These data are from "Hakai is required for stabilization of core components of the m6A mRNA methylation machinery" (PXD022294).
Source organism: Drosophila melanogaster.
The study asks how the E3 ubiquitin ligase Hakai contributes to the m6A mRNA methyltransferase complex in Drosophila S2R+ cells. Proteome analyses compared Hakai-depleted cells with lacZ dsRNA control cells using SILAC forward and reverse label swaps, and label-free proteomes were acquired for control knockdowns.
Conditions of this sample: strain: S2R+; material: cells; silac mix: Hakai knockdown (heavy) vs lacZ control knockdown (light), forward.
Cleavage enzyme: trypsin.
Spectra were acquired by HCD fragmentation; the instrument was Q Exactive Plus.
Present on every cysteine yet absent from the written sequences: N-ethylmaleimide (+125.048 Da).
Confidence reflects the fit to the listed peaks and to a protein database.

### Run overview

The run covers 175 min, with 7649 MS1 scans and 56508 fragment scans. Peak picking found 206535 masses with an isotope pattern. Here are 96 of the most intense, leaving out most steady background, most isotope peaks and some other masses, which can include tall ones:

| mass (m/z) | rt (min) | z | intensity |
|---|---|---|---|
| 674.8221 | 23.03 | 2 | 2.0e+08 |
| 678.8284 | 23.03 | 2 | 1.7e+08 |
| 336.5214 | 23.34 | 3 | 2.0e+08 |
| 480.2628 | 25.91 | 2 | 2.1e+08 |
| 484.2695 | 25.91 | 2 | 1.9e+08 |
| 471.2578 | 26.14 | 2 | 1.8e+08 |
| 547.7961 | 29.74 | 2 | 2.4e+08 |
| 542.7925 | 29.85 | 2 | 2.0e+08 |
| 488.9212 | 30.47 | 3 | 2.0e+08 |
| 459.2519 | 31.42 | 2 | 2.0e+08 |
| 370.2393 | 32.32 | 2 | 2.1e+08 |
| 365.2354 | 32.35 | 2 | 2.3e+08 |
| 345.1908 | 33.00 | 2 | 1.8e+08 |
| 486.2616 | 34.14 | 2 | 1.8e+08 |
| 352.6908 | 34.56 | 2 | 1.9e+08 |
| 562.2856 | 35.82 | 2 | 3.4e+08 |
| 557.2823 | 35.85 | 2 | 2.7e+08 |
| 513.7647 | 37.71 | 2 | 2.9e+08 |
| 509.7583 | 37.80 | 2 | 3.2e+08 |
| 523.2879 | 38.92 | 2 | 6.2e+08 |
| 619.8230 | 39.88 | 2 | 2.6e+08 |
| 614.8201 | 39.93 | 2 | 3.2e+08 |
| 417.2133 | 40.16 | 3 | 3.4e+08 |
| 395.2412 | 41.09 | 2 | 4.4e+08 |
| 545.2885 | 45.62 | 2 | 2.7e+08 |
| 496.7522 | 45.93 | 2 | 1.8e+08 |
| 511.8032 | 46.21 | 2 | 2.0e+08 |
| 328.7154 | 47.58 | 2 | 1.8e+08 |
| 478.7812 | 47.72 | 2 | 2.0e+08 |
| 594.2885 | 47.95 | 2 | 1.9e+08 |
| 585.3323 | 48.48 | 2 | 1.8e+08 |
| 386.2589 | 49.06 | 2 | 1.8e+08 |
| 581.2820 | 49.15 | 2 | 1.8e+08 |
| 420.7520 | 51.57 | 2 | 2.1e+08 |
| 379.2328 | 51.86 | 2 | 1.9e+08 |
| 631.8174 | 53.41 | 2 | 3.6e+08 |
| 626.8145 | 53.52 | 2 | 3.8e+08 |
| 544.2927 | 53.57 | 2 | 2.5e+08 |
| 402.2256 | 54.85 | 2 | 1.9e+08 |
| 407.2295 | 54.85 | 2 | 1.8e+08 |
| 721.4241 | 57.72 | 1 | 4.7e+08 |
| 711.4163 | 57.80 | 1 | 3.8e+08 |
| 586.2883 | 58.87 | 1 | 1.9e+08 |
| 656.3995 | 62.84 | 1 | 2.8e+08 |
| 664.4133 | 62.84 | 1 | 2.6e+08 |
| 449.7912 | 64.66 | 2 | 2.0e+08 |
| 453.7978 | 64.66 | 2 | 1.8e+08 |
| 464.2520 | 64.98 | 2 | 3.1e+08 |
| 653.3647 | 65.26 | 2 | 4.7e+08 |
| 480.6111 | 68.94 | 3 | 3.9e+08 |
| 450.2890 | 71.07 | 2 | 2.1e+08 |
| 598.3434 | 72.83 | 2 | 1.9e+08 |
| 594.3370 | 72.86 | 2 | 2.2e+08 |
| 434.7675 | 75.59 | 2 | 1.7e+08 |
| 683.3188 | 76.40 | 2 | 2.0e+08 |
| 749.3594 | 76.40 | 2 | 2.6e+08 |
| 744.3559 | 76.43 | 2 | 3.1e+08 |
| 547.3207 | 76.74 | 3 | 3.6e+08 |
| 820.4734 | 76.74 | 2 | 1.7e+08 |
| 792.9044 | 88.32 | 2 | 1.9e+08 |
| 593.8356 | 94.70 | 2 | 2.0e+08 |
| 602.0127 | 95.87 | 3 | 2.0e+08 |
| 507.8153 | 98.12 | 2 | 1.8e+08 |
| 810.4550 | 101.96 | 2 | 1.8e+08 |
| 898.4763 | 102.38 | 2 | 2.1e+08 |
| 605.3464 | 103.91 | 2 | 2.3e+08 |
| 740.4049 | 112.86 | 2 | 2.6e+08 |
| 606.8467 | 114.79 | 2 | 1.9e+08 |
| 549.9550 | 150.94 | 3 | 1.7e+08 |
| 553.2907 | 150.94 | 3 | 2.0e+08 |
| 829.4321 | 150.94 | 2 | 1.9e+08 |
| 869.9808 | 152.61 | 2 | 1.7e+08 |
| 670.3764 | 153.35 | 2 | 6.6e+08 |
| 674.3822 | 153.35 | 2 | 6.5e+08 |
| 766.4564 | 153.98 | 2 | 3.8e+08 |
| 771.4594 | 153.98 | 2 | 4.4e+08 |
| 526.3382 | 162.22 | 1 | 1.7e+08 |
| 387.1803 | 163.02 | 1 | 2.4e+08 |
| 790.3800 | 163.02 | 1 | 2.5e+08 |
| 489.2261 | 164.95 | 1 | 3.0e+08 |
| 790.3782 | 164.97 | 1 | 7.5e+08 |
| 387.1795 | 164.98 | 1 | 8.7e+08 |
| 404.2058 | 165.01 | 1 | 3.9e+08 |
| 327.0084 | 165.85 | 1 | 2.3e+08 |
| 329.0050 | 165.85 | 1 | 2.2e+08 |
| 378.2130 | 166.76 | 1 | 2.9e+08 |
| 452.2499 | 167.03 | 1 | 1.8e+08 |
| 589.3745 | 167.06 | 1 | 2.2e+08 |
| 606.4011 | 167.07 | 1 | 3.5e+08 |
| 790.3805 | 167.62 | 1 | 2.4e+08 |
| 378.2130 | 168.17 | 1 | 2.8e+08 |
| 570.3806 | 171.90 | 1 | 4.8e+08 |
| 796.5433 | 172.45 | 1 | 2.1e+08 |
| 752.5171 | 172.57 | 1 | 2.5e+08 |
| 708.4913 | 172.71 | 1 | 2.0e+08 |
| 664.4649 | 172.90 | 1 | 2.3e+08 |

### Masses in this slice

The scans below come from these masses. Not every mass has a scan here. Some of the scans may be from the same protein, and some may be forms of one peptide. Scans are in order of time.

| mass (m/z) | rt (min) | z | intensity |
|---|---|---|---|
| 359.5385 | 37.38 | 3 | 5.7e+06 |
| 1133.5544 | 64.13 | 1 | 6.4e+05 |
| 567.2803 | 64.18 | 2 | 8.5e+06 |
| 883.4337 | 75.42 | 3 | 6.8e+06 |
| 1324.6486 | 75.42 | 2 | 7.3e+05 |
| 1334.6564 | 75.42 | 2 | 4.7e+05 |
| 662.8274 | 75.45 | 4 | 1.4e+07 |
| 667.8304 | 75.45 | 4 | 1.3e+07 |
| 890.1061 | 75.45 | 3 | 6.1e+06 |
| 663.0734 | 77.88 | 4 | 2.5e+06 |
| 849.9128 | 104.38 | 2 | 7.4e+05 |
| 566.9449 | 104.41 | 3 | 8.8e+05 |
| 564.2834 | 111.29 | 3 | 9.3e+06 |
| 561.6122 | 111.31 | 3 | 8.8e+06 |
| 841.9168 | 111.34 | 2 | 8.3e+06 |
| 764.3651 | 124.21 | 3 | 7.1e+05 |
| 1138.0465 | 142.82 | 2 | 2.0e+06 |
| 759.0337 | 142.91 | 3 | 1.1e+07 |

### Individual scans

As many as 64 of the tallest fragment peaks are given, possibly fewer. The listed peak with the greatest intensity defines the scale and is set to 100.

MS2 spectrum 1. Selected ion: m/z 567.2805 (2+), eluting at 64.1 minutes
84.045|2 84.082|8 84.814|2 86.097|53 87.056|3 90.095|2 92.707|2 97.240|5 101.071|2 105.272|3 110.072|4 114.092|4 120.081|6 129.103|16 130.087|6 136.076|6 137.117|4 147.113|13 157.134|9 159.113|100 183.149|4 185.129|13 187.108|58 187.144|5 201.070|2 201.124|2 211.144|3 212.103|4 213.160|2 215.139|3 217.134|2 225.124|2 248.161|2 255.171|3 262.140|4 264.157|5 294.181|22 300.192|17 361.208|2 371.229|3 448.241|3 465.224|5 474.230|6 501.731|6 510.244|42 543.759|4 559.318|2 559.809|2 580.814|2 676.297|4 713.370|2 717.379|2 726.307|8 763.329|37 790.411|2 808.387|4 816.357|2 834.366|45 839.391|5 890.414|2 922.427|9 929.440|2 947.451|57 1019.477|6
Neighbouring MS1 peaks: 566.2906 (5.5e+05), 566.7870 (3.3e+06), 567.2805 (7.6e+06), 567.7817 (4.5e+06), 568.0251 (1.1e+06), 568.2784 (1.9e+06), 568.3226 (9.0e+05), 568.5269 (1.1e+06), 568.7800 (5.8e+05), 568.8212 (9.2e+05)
Ion assignments: y1 at 147.113 | y2 at 262.140 | y3 at 361.208 | y4 at 448.241 | y5 at 676.297 | y6 at 763.329 | y7 at 834.366 | y8 at 947.451 | y8^2 at 474.230 | b2 at 187.108 | b3 at 300.192 | b4 at 371.229 | y1-H2O at 129.103 | y1-NH3 at 130.087 | y7-H2O at 816.357 | y8-H2O at 929.440 | y8-H2O^2 at 465.224 | a2 at 159.113 | int. LA-CO at 157.134 | int. LA at 185.129 | int. VL at 213.160 | K-NH3 immonium at 84.082 | L/I immonium at 86.097
Top candidate: SVLASCSVDK
Confidence: 99%
Also possible: -
From: Glutamate-rich WD repeat-containing protein 1 (l(2)09851, Q8SYL1)

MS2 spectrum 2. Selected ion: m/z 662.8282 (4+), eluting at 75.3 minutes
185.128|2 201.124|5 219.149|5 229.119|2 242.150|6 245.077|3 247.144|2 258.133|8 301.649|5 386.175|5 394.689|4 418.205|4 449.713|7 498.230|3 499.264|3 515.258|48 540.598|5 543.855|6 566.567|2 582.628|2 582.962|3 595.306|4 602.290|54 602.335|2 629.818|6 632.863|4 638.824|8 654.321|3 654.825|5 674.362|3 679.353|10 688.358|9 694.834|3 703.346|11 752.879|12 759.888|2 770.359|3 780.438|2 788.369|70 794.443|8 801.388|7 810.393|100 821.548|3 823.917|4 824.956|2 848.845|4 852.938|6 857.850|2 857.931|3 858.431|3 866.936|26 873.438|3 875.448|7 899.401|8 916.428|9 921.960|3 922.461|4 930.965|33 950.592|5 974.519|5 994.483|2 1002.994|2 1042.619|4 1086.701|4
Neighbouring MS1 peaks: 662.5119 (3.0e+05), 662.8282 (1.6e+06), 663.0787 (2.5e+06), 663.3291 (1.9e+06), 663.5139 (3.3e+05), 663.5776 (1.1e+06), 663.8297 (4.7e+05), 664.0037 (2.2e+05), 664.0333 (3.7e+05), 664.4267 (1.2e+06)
Ion assignments: y3 at 418.205 | y4 at 515.258 | y4^2 at 258.133 | y5 at 602.290 | y5^2 at 301.649 | y6 at 788.369 | y6^2 at 394.689 | y7 at 916.428 | b4 at 499.264 | b7 at 780.438 | b9 at 974.519 | b11^2 at 595.306 | b12^2 at 638.824 | b13^2 at 688.358 | b14^2 at 752.879 | b15^2 at 810.393 | b15^3 at 540.598 | b16^2 at 866.936 | b17^2 at 930.965 | y4-NH3 at 498.230 | y6-H2O at 770.359 | y6-NH3^2 at 386.175 | y7-NH3 at 899.401 | y7-H2O^2 at 449.713 | b12-H2O^2 at 629.818 | b13-H2O^2 at 679.353 | b15-H2O^2 at 801.388 | b16-H2O^2 at 857.931 | b17-H2O^2 at 921.960 | int. LA at 185.128 | int. VE-CO at 201.124 | int. VE at 229.119 | int. LQ at 242.150 | int. ED at 245.077 | b16-H2O^2 iso1 at 858.431 | b17-H2O^2 iso1 at 922.461
Top candidate: VDQRPLAGHSQSVEDLQWSPNER
Confidence: 99%
Also possible: -
From: Glutamate-rich WD repeat-containing protein 1 (l(2)09851, Q8SYL1)

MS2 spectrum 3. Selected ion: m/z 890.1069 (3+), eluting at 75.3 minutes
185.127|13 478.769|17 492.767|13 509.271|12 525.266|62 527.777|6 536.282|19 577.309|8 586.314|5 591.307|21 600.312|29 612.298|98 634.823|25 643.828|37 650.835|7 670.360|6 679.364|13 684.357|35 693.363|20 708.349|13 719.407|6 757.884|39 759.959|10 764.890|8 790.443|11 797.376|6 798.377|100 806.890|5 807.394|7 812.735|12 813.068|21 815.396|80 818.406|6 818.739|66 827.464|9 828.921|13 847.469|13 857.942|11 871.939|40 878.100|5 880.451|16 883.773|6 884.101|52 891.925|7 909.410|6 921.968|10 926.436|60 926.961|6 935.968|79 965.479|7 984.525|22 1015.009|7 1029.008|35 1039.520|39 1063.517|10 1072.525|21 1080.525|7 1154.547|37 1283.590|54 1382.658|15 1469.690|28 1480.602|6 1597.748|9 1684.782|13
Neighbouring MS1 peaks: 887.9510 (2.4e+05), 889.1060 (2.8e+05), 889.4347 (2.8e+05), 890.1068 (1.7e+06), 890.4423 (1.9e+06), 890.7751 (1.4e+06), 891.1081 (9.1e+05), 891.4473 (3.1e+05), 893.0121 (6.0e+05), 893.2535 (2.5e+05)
Ion assignments: y1 at 185.127 | y4 at 525.266 | y5 at 612.298 | y6 at 798.377 | y7 at 926.436 | y8 at 1039.520 | y9 at 1154.547 | y10 at 1283.590 | y11 at 1382.658 | y12 at 1469.690 | y13 at 1597.748 | y14 at 1684.782 | y19^2 at 1080.525 | y21^3 at 818.739 | b4 at 509.271 | b6 at 719.407 | b7 at 790.443 | b8 at 847.469 | b9 at 984.525 | b9^2 at 492.767 | b10^2 at 536.282 | b11^2 at 600.312 | b12^2 at 643.828 | b13^2 at 693.363 | b14^2 at 757.884 | b15^2 at 815.396 | b16^2 at 871.939 | b17^2 at 935.968 | b18^2 at 1029.008 | b19^2 at 1072.525 | y7-NH3 at 909.410 | b11-H2O^2 at 591.307 | b12-H2O^2 at 634.823 | b13-H2O^2 at 684.357 | b15-NH3^2 at 806.890 | b17-H2O^2 at 926.961 | b19-H2O^2 at 1063.517 | parent-H2O^3 at 884.101 | b15-NH3^2 iso1 at 807.394
Top candidate: VDQR(+10)PLAGHSQSVEDLQWSPNER(+10)
Confidence: 99%
Also possible: -
From: Glutamate-rich WD repeat-containing protein 1 (l(2)09851, Q8SYL1)

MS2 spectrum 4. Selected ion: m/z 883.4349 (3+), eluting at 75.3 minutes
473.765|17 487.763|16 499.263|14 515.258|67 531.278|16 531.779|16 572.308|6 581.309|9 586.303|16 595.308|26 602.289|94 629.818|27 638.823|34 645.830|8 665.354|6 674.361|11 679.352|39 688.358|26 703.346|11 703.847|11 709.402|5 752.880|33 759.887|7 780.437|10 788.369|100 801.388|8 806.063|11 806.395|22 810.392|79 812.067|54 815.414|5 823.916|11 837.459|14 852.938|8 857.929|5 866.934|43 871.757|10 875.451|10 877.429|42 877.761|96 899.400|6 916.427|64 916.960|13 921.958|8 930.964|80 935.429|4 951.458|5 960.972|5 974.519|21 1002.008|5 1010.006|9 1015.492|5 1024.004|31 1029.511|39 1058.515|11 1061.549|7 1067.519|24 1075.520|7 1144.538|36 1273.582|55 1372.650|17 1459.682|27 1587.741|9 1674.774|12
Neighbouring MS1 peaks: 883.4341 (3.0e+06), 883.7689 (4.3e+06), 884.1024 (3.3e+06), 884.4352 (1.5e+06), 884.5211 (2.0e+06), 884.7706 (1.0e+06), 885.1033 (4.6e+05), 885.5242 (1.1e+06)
The same neutral mass as scan 2, in a different charge state and at about the same time. Shared peaks include that scan's b14^2, b15^2, b16^2, b17^2, y4, y5, y6 and y7.
Ion assignments: y4 at 515.258 | y5 at 602.289 | y6 at 788.369 | y7 at 916.427 | y8 at 1029.511 | y9 at 1144.538 | y10 at 1273.582 | y11 at 1372.650 | y12 at 1459.682 | y13 at 1587.741 | y14 at 1674.774 | y19^2 at 1075.520 | y21^3 at 812.067 | b4 at 499.263 | b6 at 709.402 | b7 at 780.437 | b8 at 837.459 | b9 at 974.519 | b9^2 at 487.763 | b10 at 1061.549 | b10^2 at 531.278 | b11^2 at 595.308 | b12^2 at 638.823 | b13^2 at 688.358 | b14^2 at 752.880 | b15^2 at 810.392 | b16^2 at 866.934 | b17^2 at 930.964 | b18^2 at 1024.004 | b19^2 at 1067.519 | y7-NH3 at 899.400 | b11-H2O^2 at 586.303 | b12-H2O^2 at 629.818 | b13-H2O^2 at 679.352 | b15-H2O^2 at 801.388 | b16-H2O^2 at 857.929 | b17-H2O^2 at 921.958 | b18-NH3^2 at 1015.492 | b19-H2O^2 at 1058.515 | parent-H2O^3 at 877.429 | parent-NH3^3 at 877.761 | b10^2 iso1 at 531.779
Top candidate: VDQRPLAGHSQSVEDLQWSPNER
Confidence: 99%
Also possible: -
From: Glutamate-rich WD repeat-containing protein 1 (l(2)09851, Q8SYL1)

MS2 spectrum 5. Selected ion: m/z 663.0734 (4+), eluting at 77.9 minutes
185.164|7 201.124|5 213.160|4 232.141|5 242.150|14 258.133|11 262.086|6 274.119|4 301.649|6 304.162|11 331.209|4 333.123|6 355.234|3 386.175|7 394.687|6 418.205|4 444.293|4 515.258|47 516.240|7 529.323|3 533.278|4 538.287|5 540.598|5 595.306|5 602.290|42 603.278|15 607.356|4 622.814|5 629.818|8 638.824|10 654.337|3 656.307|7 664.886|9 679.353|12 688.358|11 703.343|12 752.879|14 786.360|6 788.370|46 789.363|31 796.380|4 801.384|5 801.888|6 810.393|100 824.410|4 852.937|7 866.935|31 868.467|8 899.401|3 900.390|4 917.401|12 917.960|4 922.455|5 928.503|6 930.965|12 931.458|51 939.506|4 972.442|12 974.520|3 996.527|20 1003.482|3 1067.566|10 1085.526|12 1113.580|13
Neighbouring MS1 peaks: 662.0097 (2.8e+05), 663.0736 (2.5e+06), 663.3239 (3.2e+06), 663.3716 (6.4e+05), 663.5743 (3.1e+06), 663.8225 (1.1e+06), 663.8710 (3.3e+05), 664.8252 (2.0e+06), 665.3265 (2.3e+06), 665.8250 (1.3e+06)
Against scan 2, the neutral mass is about 0.98 Da heavier. The peaks in common include scan 2's b16^2, y3, y4, y4^2, y5, y5^2, y6 and y6^2. Shifted by that mass, divided by the ion's charge: scan 2's b17^2 to 931.458.
Ion assignments: y2 at 304.162 | y3 at 418.205 | y4 at 515.258 | y4^2 at 258.133 | y5 at 602.290 | y5^2 at 301.649 | y6 at 788.370 | y6^2 at 394.687 | b9 at 974.520 | b11^2 at 595.306 | b12^2 at 638.824 | b13^2 at 688.358 | b14^2 at 752.879 | b15^2 at 810.393 | b15^3 at 540.598 | b16^2 at 866.935 | b17^2 at 931.458 | y6-NH3^2 at 386.175 | y7-H2O at 899.401 | y7-NH3 at 900.390 | y13-NH3^2 at 786.360 | b12-H2O^2 at 629.818 | b13-H2O^2 at 679.353 | b15-H2O^2 at 801.384 | b17-H2O^2 at 922.455 | int. LAG at 242.150 | int. WS at 274.119 | b15-H2O^2 iso1 at 801.888
Top candidate: VDQRPLAGHSQSVEDLQ(deam)WSPNER
Confidence: 99%
Also possible: -
From: Glutamate-rich WD repeat-containing protein 1 (l(2)09851, Q8SYL1)

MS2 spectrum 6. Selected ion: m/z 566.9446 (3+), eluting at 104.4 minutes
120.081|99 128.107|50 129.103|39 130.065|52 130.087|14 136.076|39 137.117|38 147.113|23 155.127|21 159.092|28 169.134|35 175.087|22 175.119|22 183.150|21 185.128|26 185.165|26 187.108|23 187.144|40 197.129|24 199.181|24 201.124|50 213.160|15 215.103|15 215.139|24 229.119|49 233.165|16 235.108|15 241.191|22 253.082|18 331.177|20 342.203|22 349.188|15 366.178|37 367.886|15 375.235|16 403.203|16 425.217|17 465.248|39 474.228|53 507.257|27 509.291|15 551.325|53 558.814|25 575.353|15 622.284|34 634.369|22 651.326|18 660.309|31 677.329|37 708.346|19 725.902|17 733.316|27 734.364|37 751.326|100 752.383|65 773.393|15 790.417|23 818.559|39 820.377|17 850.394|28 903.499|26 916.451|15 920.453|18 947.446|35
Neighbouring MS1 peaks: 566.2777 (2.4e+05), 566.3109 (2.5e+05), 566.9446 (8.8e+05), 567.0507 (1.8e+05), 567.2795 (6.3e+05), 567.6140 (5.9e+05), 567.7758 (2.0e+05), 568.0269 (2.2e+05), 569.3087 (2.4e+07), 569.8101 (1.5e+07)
Ion assignments: y1 at 147.113 | y2 at 349.188 | y4 at 507.257 | y5 at 622.284 | y6 at 751.326 | y7 at 850.394 | y8 at 947.446 | y8^2 at 474.228 | b2 at 229.119 | b3 at 366.178 | b4 at 465.248 | b5 at 651.326 | b7^2 at 425.217 | y1-H2O at 129.103 | y1-NH3 at 130.087 | y2-H2O at 331.177 | y6-H2O at 733.316 | b6-H2O at 734.364 | a2 at 201.124 | W immonium at 159.092
Top candidate: DIHVWTPVEDGTW(ox)K
Confidence: 90%
Also possible: -
From: Glutamate-rich WD repeat-containing protein 1 (l(2)09851, Q8SYL1)

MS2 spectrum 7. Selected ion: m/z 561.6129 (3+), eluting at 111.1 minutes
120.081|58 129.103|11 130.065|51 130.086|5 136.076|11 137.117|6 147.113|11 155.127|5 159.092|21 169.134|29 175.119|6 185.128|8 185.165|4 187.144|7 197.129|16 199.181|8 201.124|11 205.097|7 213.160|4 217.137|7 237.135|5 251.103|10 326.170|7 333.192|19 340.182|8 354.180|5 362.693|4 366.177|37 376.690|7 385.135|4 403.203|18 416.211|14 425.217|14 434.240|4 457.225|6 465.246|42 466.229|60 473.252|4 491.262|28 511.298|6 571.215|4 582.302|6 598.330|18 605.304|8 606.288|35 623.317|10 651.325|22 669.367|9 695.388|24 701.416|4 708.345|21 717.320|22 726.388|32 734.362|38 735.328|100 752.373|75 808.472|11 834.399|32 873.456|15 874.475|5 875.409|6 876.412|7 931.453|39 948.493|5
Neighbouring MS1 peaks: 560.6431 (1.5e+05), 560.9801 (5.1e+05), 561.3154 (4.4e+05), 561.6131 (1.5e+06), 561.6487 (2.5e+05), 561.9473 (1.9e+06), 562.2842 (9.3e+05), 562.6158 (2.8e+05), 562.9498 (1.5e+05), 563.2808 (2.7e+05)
Compared with scan 6, the neutral mass is about 16.00 Da lighter. Recurring here: that scan's b3, b4, b5, b7^2 and y1. Shifted by that mass: scan 6's y2 to 333.192, y4 to 491.262, y5 to 606.288, y6 to 735.328, y7 to 834.399.
Ion assignments: y1 at 147.113 | y2 at 333.192 | y3 at 434.240 | y4 at 491.262 | y5 at 606.288 | y6 at 735.328 | y7 at 834.399 | y8 at 931.453 | y8^2 at 466.229 | b3 at 366.177 | b4 at 465.246 | b5 at 651.325 | b5^2 at 326.170 | b6 at 752.373 | b6^2 at 376.690 | b7^2 at 425.217 | b8 at 948.493 | y1-H2O at 129.103 | y1-NH3 at 130.086 | y4-H2O at 473.252 | y6-H2O at 717.320 | y8-H2O^2 at 457.225 | b6-H2O at 734.362 | b7-H2O^2 at 416.211 | a2 at 201.124 | int. PV-CO at 169.134 | int. PV at 197.129 | int. HV at 237.135 | W immonium at 159.092
Top candidate: DIHVWTPVEDGTWK
Confidence: 99%
Also possible: -
From: Glutamate-rich WD repeat-containing protein 1 (l(2)09851, Q8SYL1)

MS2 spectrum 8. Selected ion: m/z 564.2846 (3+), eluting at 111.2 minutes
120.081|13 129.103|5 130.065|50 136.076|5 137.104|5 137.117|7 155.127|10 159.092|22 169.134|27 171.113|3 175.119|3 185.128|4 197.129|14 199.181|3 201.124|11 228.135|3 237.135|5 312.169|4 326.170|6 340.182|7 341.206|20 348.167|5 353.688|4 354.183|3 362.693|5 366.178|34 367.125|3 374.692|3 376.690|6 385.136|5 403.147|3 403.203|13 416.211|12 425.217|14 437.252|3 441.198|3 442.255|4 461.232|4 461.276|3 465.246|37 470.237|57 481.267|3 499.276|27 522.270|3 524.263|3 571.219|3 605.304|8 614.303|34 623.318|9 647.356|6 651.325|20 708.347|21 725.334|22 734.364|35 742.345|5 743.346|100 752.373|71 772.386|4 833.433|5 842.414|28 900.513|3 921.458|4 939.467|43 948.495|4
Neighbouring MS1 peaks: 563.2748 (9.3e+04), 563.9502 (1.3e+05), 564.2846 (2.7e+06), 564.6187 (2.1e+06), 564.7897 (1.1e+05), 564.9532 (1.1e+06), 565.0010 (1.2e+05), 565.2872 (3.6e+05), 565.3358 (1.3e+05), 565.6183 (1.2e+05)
Compared with scan 7, the neutral mass is about 8.02 Da heavier. Recurring here: that scan's b3, b4, b5, b5^2, b6, b6^2, b7^2 and b8. Moved by the same mass: that scan's y1 to 155.127, y2 to 341.206, y3 to 442.255, y4 to 499.276, y5 to 614.303.
Ion assignments: y1 at 155.127 | y2 at 341.206 | y3 at 442.255 | y4 at 499.276 | y5 at 614.303 | y6 at 743.346 | y7 at 842.414 | y8 at 939.467 | y8^2 at 470.237 | b3 at 366.178 | b4 at 465.246 | b5 at 651.325 | b5^2 at 326.170 | b6 at 752.373 | b6^2 at 376.690 | b7^2 at 425.217 | b8 at 948.495 | y1-H2O at 137.117 | y4-H2O at 481.267 | y6-H2O at 725.334 | y8-H2O at 921.458 | y8-H2O^2 at 461.232 | b3-H2O at 348.167 | b6-H2O at 734.364 | b7-H2O^2 at 416.211 | a2 at 201.124 | a4 at 437.252 | int. PV-CO at 169.134 | int. PV at 197.129 | int. HV at 237.135 | int. EDGT at 403.147 | int. PVED at 441.198 | int. HVWT at 524.263 | W immonium at 159.092
Top candidate: DIHVWTPVEDGTWK(+8)
Confidence: 99%
Also possible: -
From: Glutamate-rich WD repeat-containing protein 1 (l(2)09851, Q8SYL1)

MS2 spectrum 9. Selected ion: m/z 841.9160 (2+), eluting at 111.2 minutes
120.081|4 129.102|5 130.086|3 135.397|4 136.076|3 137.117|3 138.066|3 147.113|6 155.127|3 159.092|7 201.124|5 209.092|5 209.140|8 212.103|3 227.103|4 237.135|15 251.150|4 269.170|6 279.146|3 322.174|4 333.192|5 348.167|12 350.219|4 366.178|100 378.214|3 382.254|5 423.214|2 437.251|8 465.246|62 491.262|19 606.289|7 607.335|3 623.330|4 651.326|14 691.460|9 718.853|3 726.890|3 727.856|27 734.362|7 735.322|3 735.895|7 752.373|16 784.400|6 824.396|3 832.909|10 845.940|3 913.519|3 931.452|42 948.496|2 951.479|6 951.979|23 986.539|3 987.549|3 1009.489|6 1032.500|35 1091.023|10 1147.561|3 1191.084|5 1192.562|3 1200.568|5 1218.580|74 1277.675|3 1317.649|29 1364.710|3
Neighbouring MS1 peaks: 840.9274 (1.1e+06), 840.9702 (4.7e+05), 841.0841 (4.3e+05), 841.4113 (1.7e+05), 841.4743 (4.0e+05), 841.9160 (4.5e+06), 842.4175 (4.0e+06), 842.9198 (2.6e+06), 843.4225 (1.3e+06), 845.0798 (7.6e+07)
The same neutral mass as scan 7, at another charge and at about the same time. Shared peaks include scan 7's b5, b6, b8, y1, y2, y4, y5 and y8.
Ion assignments: y1 at 147.113 | y2 at 333.192 | y4 at 491.262 | y5 at 606.289 | y8 at 931.452 | y9 at 1032.500 | y10 at 1218.580 | y11 at 1317.649 | y12^2 at 727.856 | y13^2 at 784.400 | b3 at 366.178 | b4 at 465.246 | b5 at 651.326 | b6 at 752.373 | b8 at 948.496 | b10 at 1192.562 | y1-H2O at 129.102 | y1-NH3 at 130.086 | y10-H2O at 1200.568 | y12-H2O^2 at 718.853 | b3-H2O at 348.167 | b6-H2O at 734.362 | a2 at 201.124 | a4 at 437.251 | a5 at 623.330 | parent-H2O^2 at 832.909 | int. HV-CO at 209.140 | int. HV at 237.135 | int. IH at 251.150 | int. IHV at 350.219 | int. HVW at 423.214 | W immonium at 159.092
Top candidate: DIHVWTPVEDGTWK
Confidence: 99%
Also possible: -
From: Glutamate-rich WD repeat-containing protein 1 (l(2)09851, Q8SYL1)

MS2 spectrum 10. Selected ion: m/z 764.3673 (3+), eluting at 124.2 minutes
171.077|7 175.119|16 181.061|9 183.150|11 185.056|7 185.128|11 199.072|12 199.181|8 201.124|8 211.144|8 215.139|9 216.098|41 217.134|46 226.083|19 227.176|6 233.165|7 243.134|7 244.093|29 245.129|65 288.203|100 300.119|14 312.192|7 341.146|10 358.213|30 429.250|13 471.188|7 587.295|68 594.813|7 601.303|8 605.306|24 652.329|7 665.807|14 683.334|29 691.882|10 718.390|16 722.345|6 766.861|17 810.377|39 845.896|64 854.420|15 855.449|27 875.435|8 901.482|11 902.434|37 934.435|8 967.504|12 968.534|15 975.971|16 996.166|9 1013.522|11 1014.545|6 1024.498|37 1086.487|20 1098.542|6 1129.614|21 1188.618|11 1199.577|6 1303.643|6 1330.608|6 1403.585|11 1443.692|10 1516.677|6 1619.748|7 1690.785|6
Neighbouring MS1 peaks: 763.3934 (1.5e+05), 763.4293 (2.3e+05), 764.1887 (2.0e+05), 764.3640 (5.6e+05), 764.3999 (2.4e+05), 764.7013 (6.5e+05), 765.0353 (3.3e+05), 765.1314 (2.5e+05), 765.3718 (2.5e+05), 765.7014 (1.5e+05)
Ion assignments: y1 at 175.119 | y2 at 288.203 | y4 at 605.306 | y5 at 718.390 | y6 at 855.449 | y7 at 968.534 | y9 at 1188.618 | y9^2 at 594.813 | y10 at 1303.643 | y10^2 at 652.329 | y13^2 at 766.861 | y14 at 1619.748 | y14^2 at 810.377 | y15 at 1690.785 | y15^2 at 845.896 | y16^2 at 902.434 | y17^2 at 975.971 | y18^2 at 1024.498 | y18^3 at 683.334 | b2 at 244.093 | b3 at 341.146 | b5 at 601.303 | y4-H2O at 587.295 | b2-H2O at 226.083 | b4-NH3 at 471.188 | a2 at 216.098 | int. IA at 185.128 | int. PF-CO at 217.134 | int. PF at 245.129 | int. PFI at 358.213 | int. PFIA at 429.250
Top candidate: NEPFIASGGDDGYLHIW(ox)DLR
Confidence: 75%
Also possible: -
From: Glutamate-rich WD repeat-containing protein 1 (l(2)09851, Q8SYL1), if the peptide is right

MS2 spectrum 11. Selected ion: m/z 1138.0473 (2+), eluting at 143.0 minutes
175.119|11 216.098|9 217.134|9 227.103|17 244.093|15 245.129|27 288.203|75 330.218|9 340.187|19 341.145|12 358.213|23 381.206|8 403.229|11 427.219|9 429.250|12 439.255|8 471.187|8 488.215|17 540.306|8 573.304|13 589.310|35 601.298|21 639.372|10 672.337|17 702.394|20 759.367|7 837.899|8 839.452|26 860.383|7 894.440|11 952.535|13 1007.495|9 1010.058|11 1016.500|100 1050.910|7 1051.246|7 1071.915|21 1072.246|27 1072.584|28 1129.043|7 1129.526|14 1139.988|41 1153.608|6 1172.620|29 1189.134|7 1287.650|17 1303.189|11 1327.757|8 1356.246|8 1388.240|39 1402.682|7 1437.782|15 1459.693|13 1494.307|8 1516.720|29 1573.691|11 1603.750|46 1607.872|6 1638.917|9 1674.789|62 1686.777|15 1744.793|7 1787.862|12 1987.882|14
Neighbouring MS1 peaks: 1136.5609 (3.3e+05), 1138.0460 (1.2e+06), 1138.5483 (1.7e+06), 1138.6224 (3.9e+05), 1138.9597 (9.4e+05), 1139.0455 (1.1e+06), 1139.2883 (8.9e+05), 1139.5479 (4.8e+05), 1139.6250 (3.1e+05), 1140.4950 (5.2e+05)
Ion assignments: y1 at 175.119 | y2 at 288.203 | y3 at 403.229 | y4 at 589.310 | y5 at 702.394 | y6 at 839.452 | y7 at 952.535 | y9 at 1172.620 | y10 at 1287.650 | y11 at 1402.682 | y12 at 1459.693 | y13 at 1516.720 | y14 at 1603.750 | y15 at 1674.789 | y15^2 at 837.899 | y16 at 1787.862 | y16^2 at 894.440 | y18^2 at 1016.500 | b2 at 244.093 | b3 at 341.145 | b4 at 488.215 | b5 at 601.298 | b6 at 672.337 | b7 at 759.367 | b15 at 1573.691 | b16 at 1686.777 | b18 at 1987.882 | y18-H2O^2 at 1007.495 | b4-NH3 at 471.187 | a2 at 216.098 | a5 at 573.304 | parent-H2O^2 at 1129.043 | parent-NH3^2 at 1129.526 | int. PF-CO at 217.134 | int. EP at 227.103 | int. PF at 245.129 | int. PFI at 358.213 | int. PFIA at 429.250
Top candidate: NEPFIASGGDDGYLHIWDLR
Confidence: 99%
Also possible: -
From: Glutamate-rich WD repeat-containing protein 1 (l(2)09851, Q8SYL1)

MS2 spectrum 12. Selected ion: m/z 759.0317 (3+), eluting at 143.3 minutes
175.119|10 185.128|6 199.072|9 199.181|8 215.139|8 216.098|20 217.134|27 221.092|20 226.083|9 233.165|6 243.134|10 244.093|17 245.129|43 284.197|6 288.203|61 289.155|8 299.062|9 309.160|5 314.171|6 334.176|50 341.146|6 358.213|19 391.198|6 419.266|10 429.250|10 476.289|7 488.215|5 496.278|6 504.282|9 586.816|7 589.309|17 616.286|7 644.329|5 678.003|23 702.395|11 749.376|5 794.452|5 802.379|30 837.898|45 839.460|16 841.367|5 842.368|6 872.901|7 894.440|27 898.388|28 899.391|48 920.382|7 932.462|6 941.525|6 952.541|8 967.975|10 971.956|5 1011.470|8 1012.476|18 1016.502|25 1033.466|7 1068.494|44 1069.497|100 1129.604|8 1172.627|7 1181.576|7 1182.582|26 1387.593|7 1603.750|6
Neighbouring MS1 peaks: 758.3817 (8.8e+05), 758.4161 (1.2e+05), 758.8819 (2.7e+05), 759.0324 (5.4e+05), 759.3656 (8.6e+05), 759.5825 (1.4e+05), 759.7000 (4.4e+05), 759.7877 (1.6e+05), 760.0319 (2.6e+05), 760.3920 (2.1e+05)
Same neutral mass as scan 11, at another charge and at about the same time. Recurring here: scan 11's y5, y6, y7, y9, y14, y15^2, y16^2 and y18^2.
Ion assignments: y1 at 175.119 | y2 at 288.203 | y4 at 589.309 | y5 at 702.395 | y6 at 839.460 | y7 at 952.541 | y9 at 1172.627 | y9^2 at 586.816 | y10^2 at 644.329 | y14 at 1603.750 | y14^2 at 802.379 | y15^2 at 837.898 | y16^2 at 894.440 | y17^2 at 967.975 | y18^2 at 1016.502 | y18^3 at 678.003 | b2 at 244.093 | b3 at 341.146 | b4 at 488.215 | b2-H2O at 226.083 | a2 at 216.098 | int. PFI at 358.213 | int. PFIA at 429.250
Top candidate: NEPFIASGGDDGYLHIWDLR
Confidence: 99%
Also possible: -
From: Glutamate-rich WD repeat-containing protein 1 (l(2)09851, Q8SYL1)
Looks chimeric with: YGLIGLGCYGAFR, 2+, precursor 757.88. Ions: b2 at 221.092 | b3 at 334.176 | b5 at 504.282 | y6 at 841.367 | y7 at 898.388 | y8 at 1011.470 | y9 at 1068.494 | y10 at 1181.576

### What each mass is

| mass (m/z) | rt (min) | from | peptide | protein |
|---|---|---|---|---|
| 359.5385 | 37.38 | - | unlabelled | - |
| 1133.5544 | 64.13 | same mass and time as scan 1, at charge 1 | SVLASCSVDK | Glutamate-rich WD repeat-containing protein 1 (Q8SYL1) |
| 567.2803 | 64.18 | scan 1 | SVLASCSVDK | Glutamate-rich WD repeat-containing protein 1 (Q8SYL1) |
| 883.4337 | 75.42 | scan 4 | VDQRPLAGHSQSVEDLQWSPNER | Glutamate-rich WD repeat-containing protein 1 (Q8SYL1) |
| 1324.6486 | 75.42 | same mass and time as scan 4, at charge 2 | VDQRPLAGHSQSVEDLQWSPNER | Glutamate-rich WD repeat-containing protein 1 (Q8SYL1) |
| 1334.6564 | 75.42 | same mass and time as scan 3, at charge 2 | VDQR(+10)PLAGHSQSVEDLQWSPNER(+10) | Glutamate-rich WD repeat-containing protein 1 (Q8SYL1) |
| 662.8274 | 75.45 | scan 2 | VDQRPLAGHSQSVEDLQWSPNER | Glutamate-rich WD repeat-containing protein 1 (Q8SYL1) |
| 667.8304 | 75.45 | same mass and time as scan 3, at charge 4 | VDQR(+10)PLAGHSQSVEDLQWSPNER(+10) | Glutamate-rich WD repeat-containing protein 1 (Q8SYL1) |
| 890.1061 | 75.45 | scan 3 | VDQR(+10)PLAGHSQSVEDLQWSPNER(+10) | Glutamate-rich WD repeat-containing protein 1 (Q8SYL1) |
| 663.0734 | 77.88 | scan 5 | VDQRPLAGHSQSVEDLQ(deam)WSPNER | Glutamate-rich WD repeat-containing protein 1 (Q8SYL1) |
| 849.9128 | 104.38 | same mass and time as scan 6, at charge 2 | DIHVWTPVEDGTW(ox)K | Glutamate-rich WD repeat-containing protein 1 (Q8SYL1) |
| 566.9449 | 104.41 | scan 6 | DIHVWTPVEDGTW(ox)K | Glutamate-rich WD repeat-containing protein 1 (Q8SYL1) |
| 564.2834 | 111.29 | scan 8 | DIHVWTPVEDGTWK(+8) | Glutamate-rich WD repeat-containing protein 1 (Q8SYL1) |
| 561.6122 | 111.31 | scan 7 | DIHVWTPVEDGTWK | Glutamate-rich WD repeat-containing protein 1 (Q8SYL1) |
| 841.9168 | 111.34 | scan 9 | DIHVWTPVEDGTWK | Glutamate-rich WD repeat-containing protein 1 (Q8SYL1) |
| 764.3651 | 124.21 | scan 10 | NEPFIASGGDDGYLHIW(ox)DLR (uncertain) | Glutamate-rich WD repeat-containing protein 1 (Q8SYL1), if the peptide is right |
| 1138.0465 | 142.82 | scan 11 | NEPFIASGGDDGYLHIWDLR | Glutamate-rich WD repeat-containing protein 1 (Q8SYL1) |
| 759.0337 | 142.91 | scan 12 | NEPFIASGGDDGYLHIWDLR | Glutamate-rich WD repeat-containing protein 1 (Q8SYL1) |

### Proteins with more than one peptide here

- Scans 1, 2, 3, 4, 5, 6, 7, 8, 9, 11 and 12: 4 peptides of Glutamate-rich WD repeat-containing protein 1 (l(2)09851, Q8SYL1). These scans cover residues 246-292 and 327-346 of its 456 residues. Scan 10 may belong here too.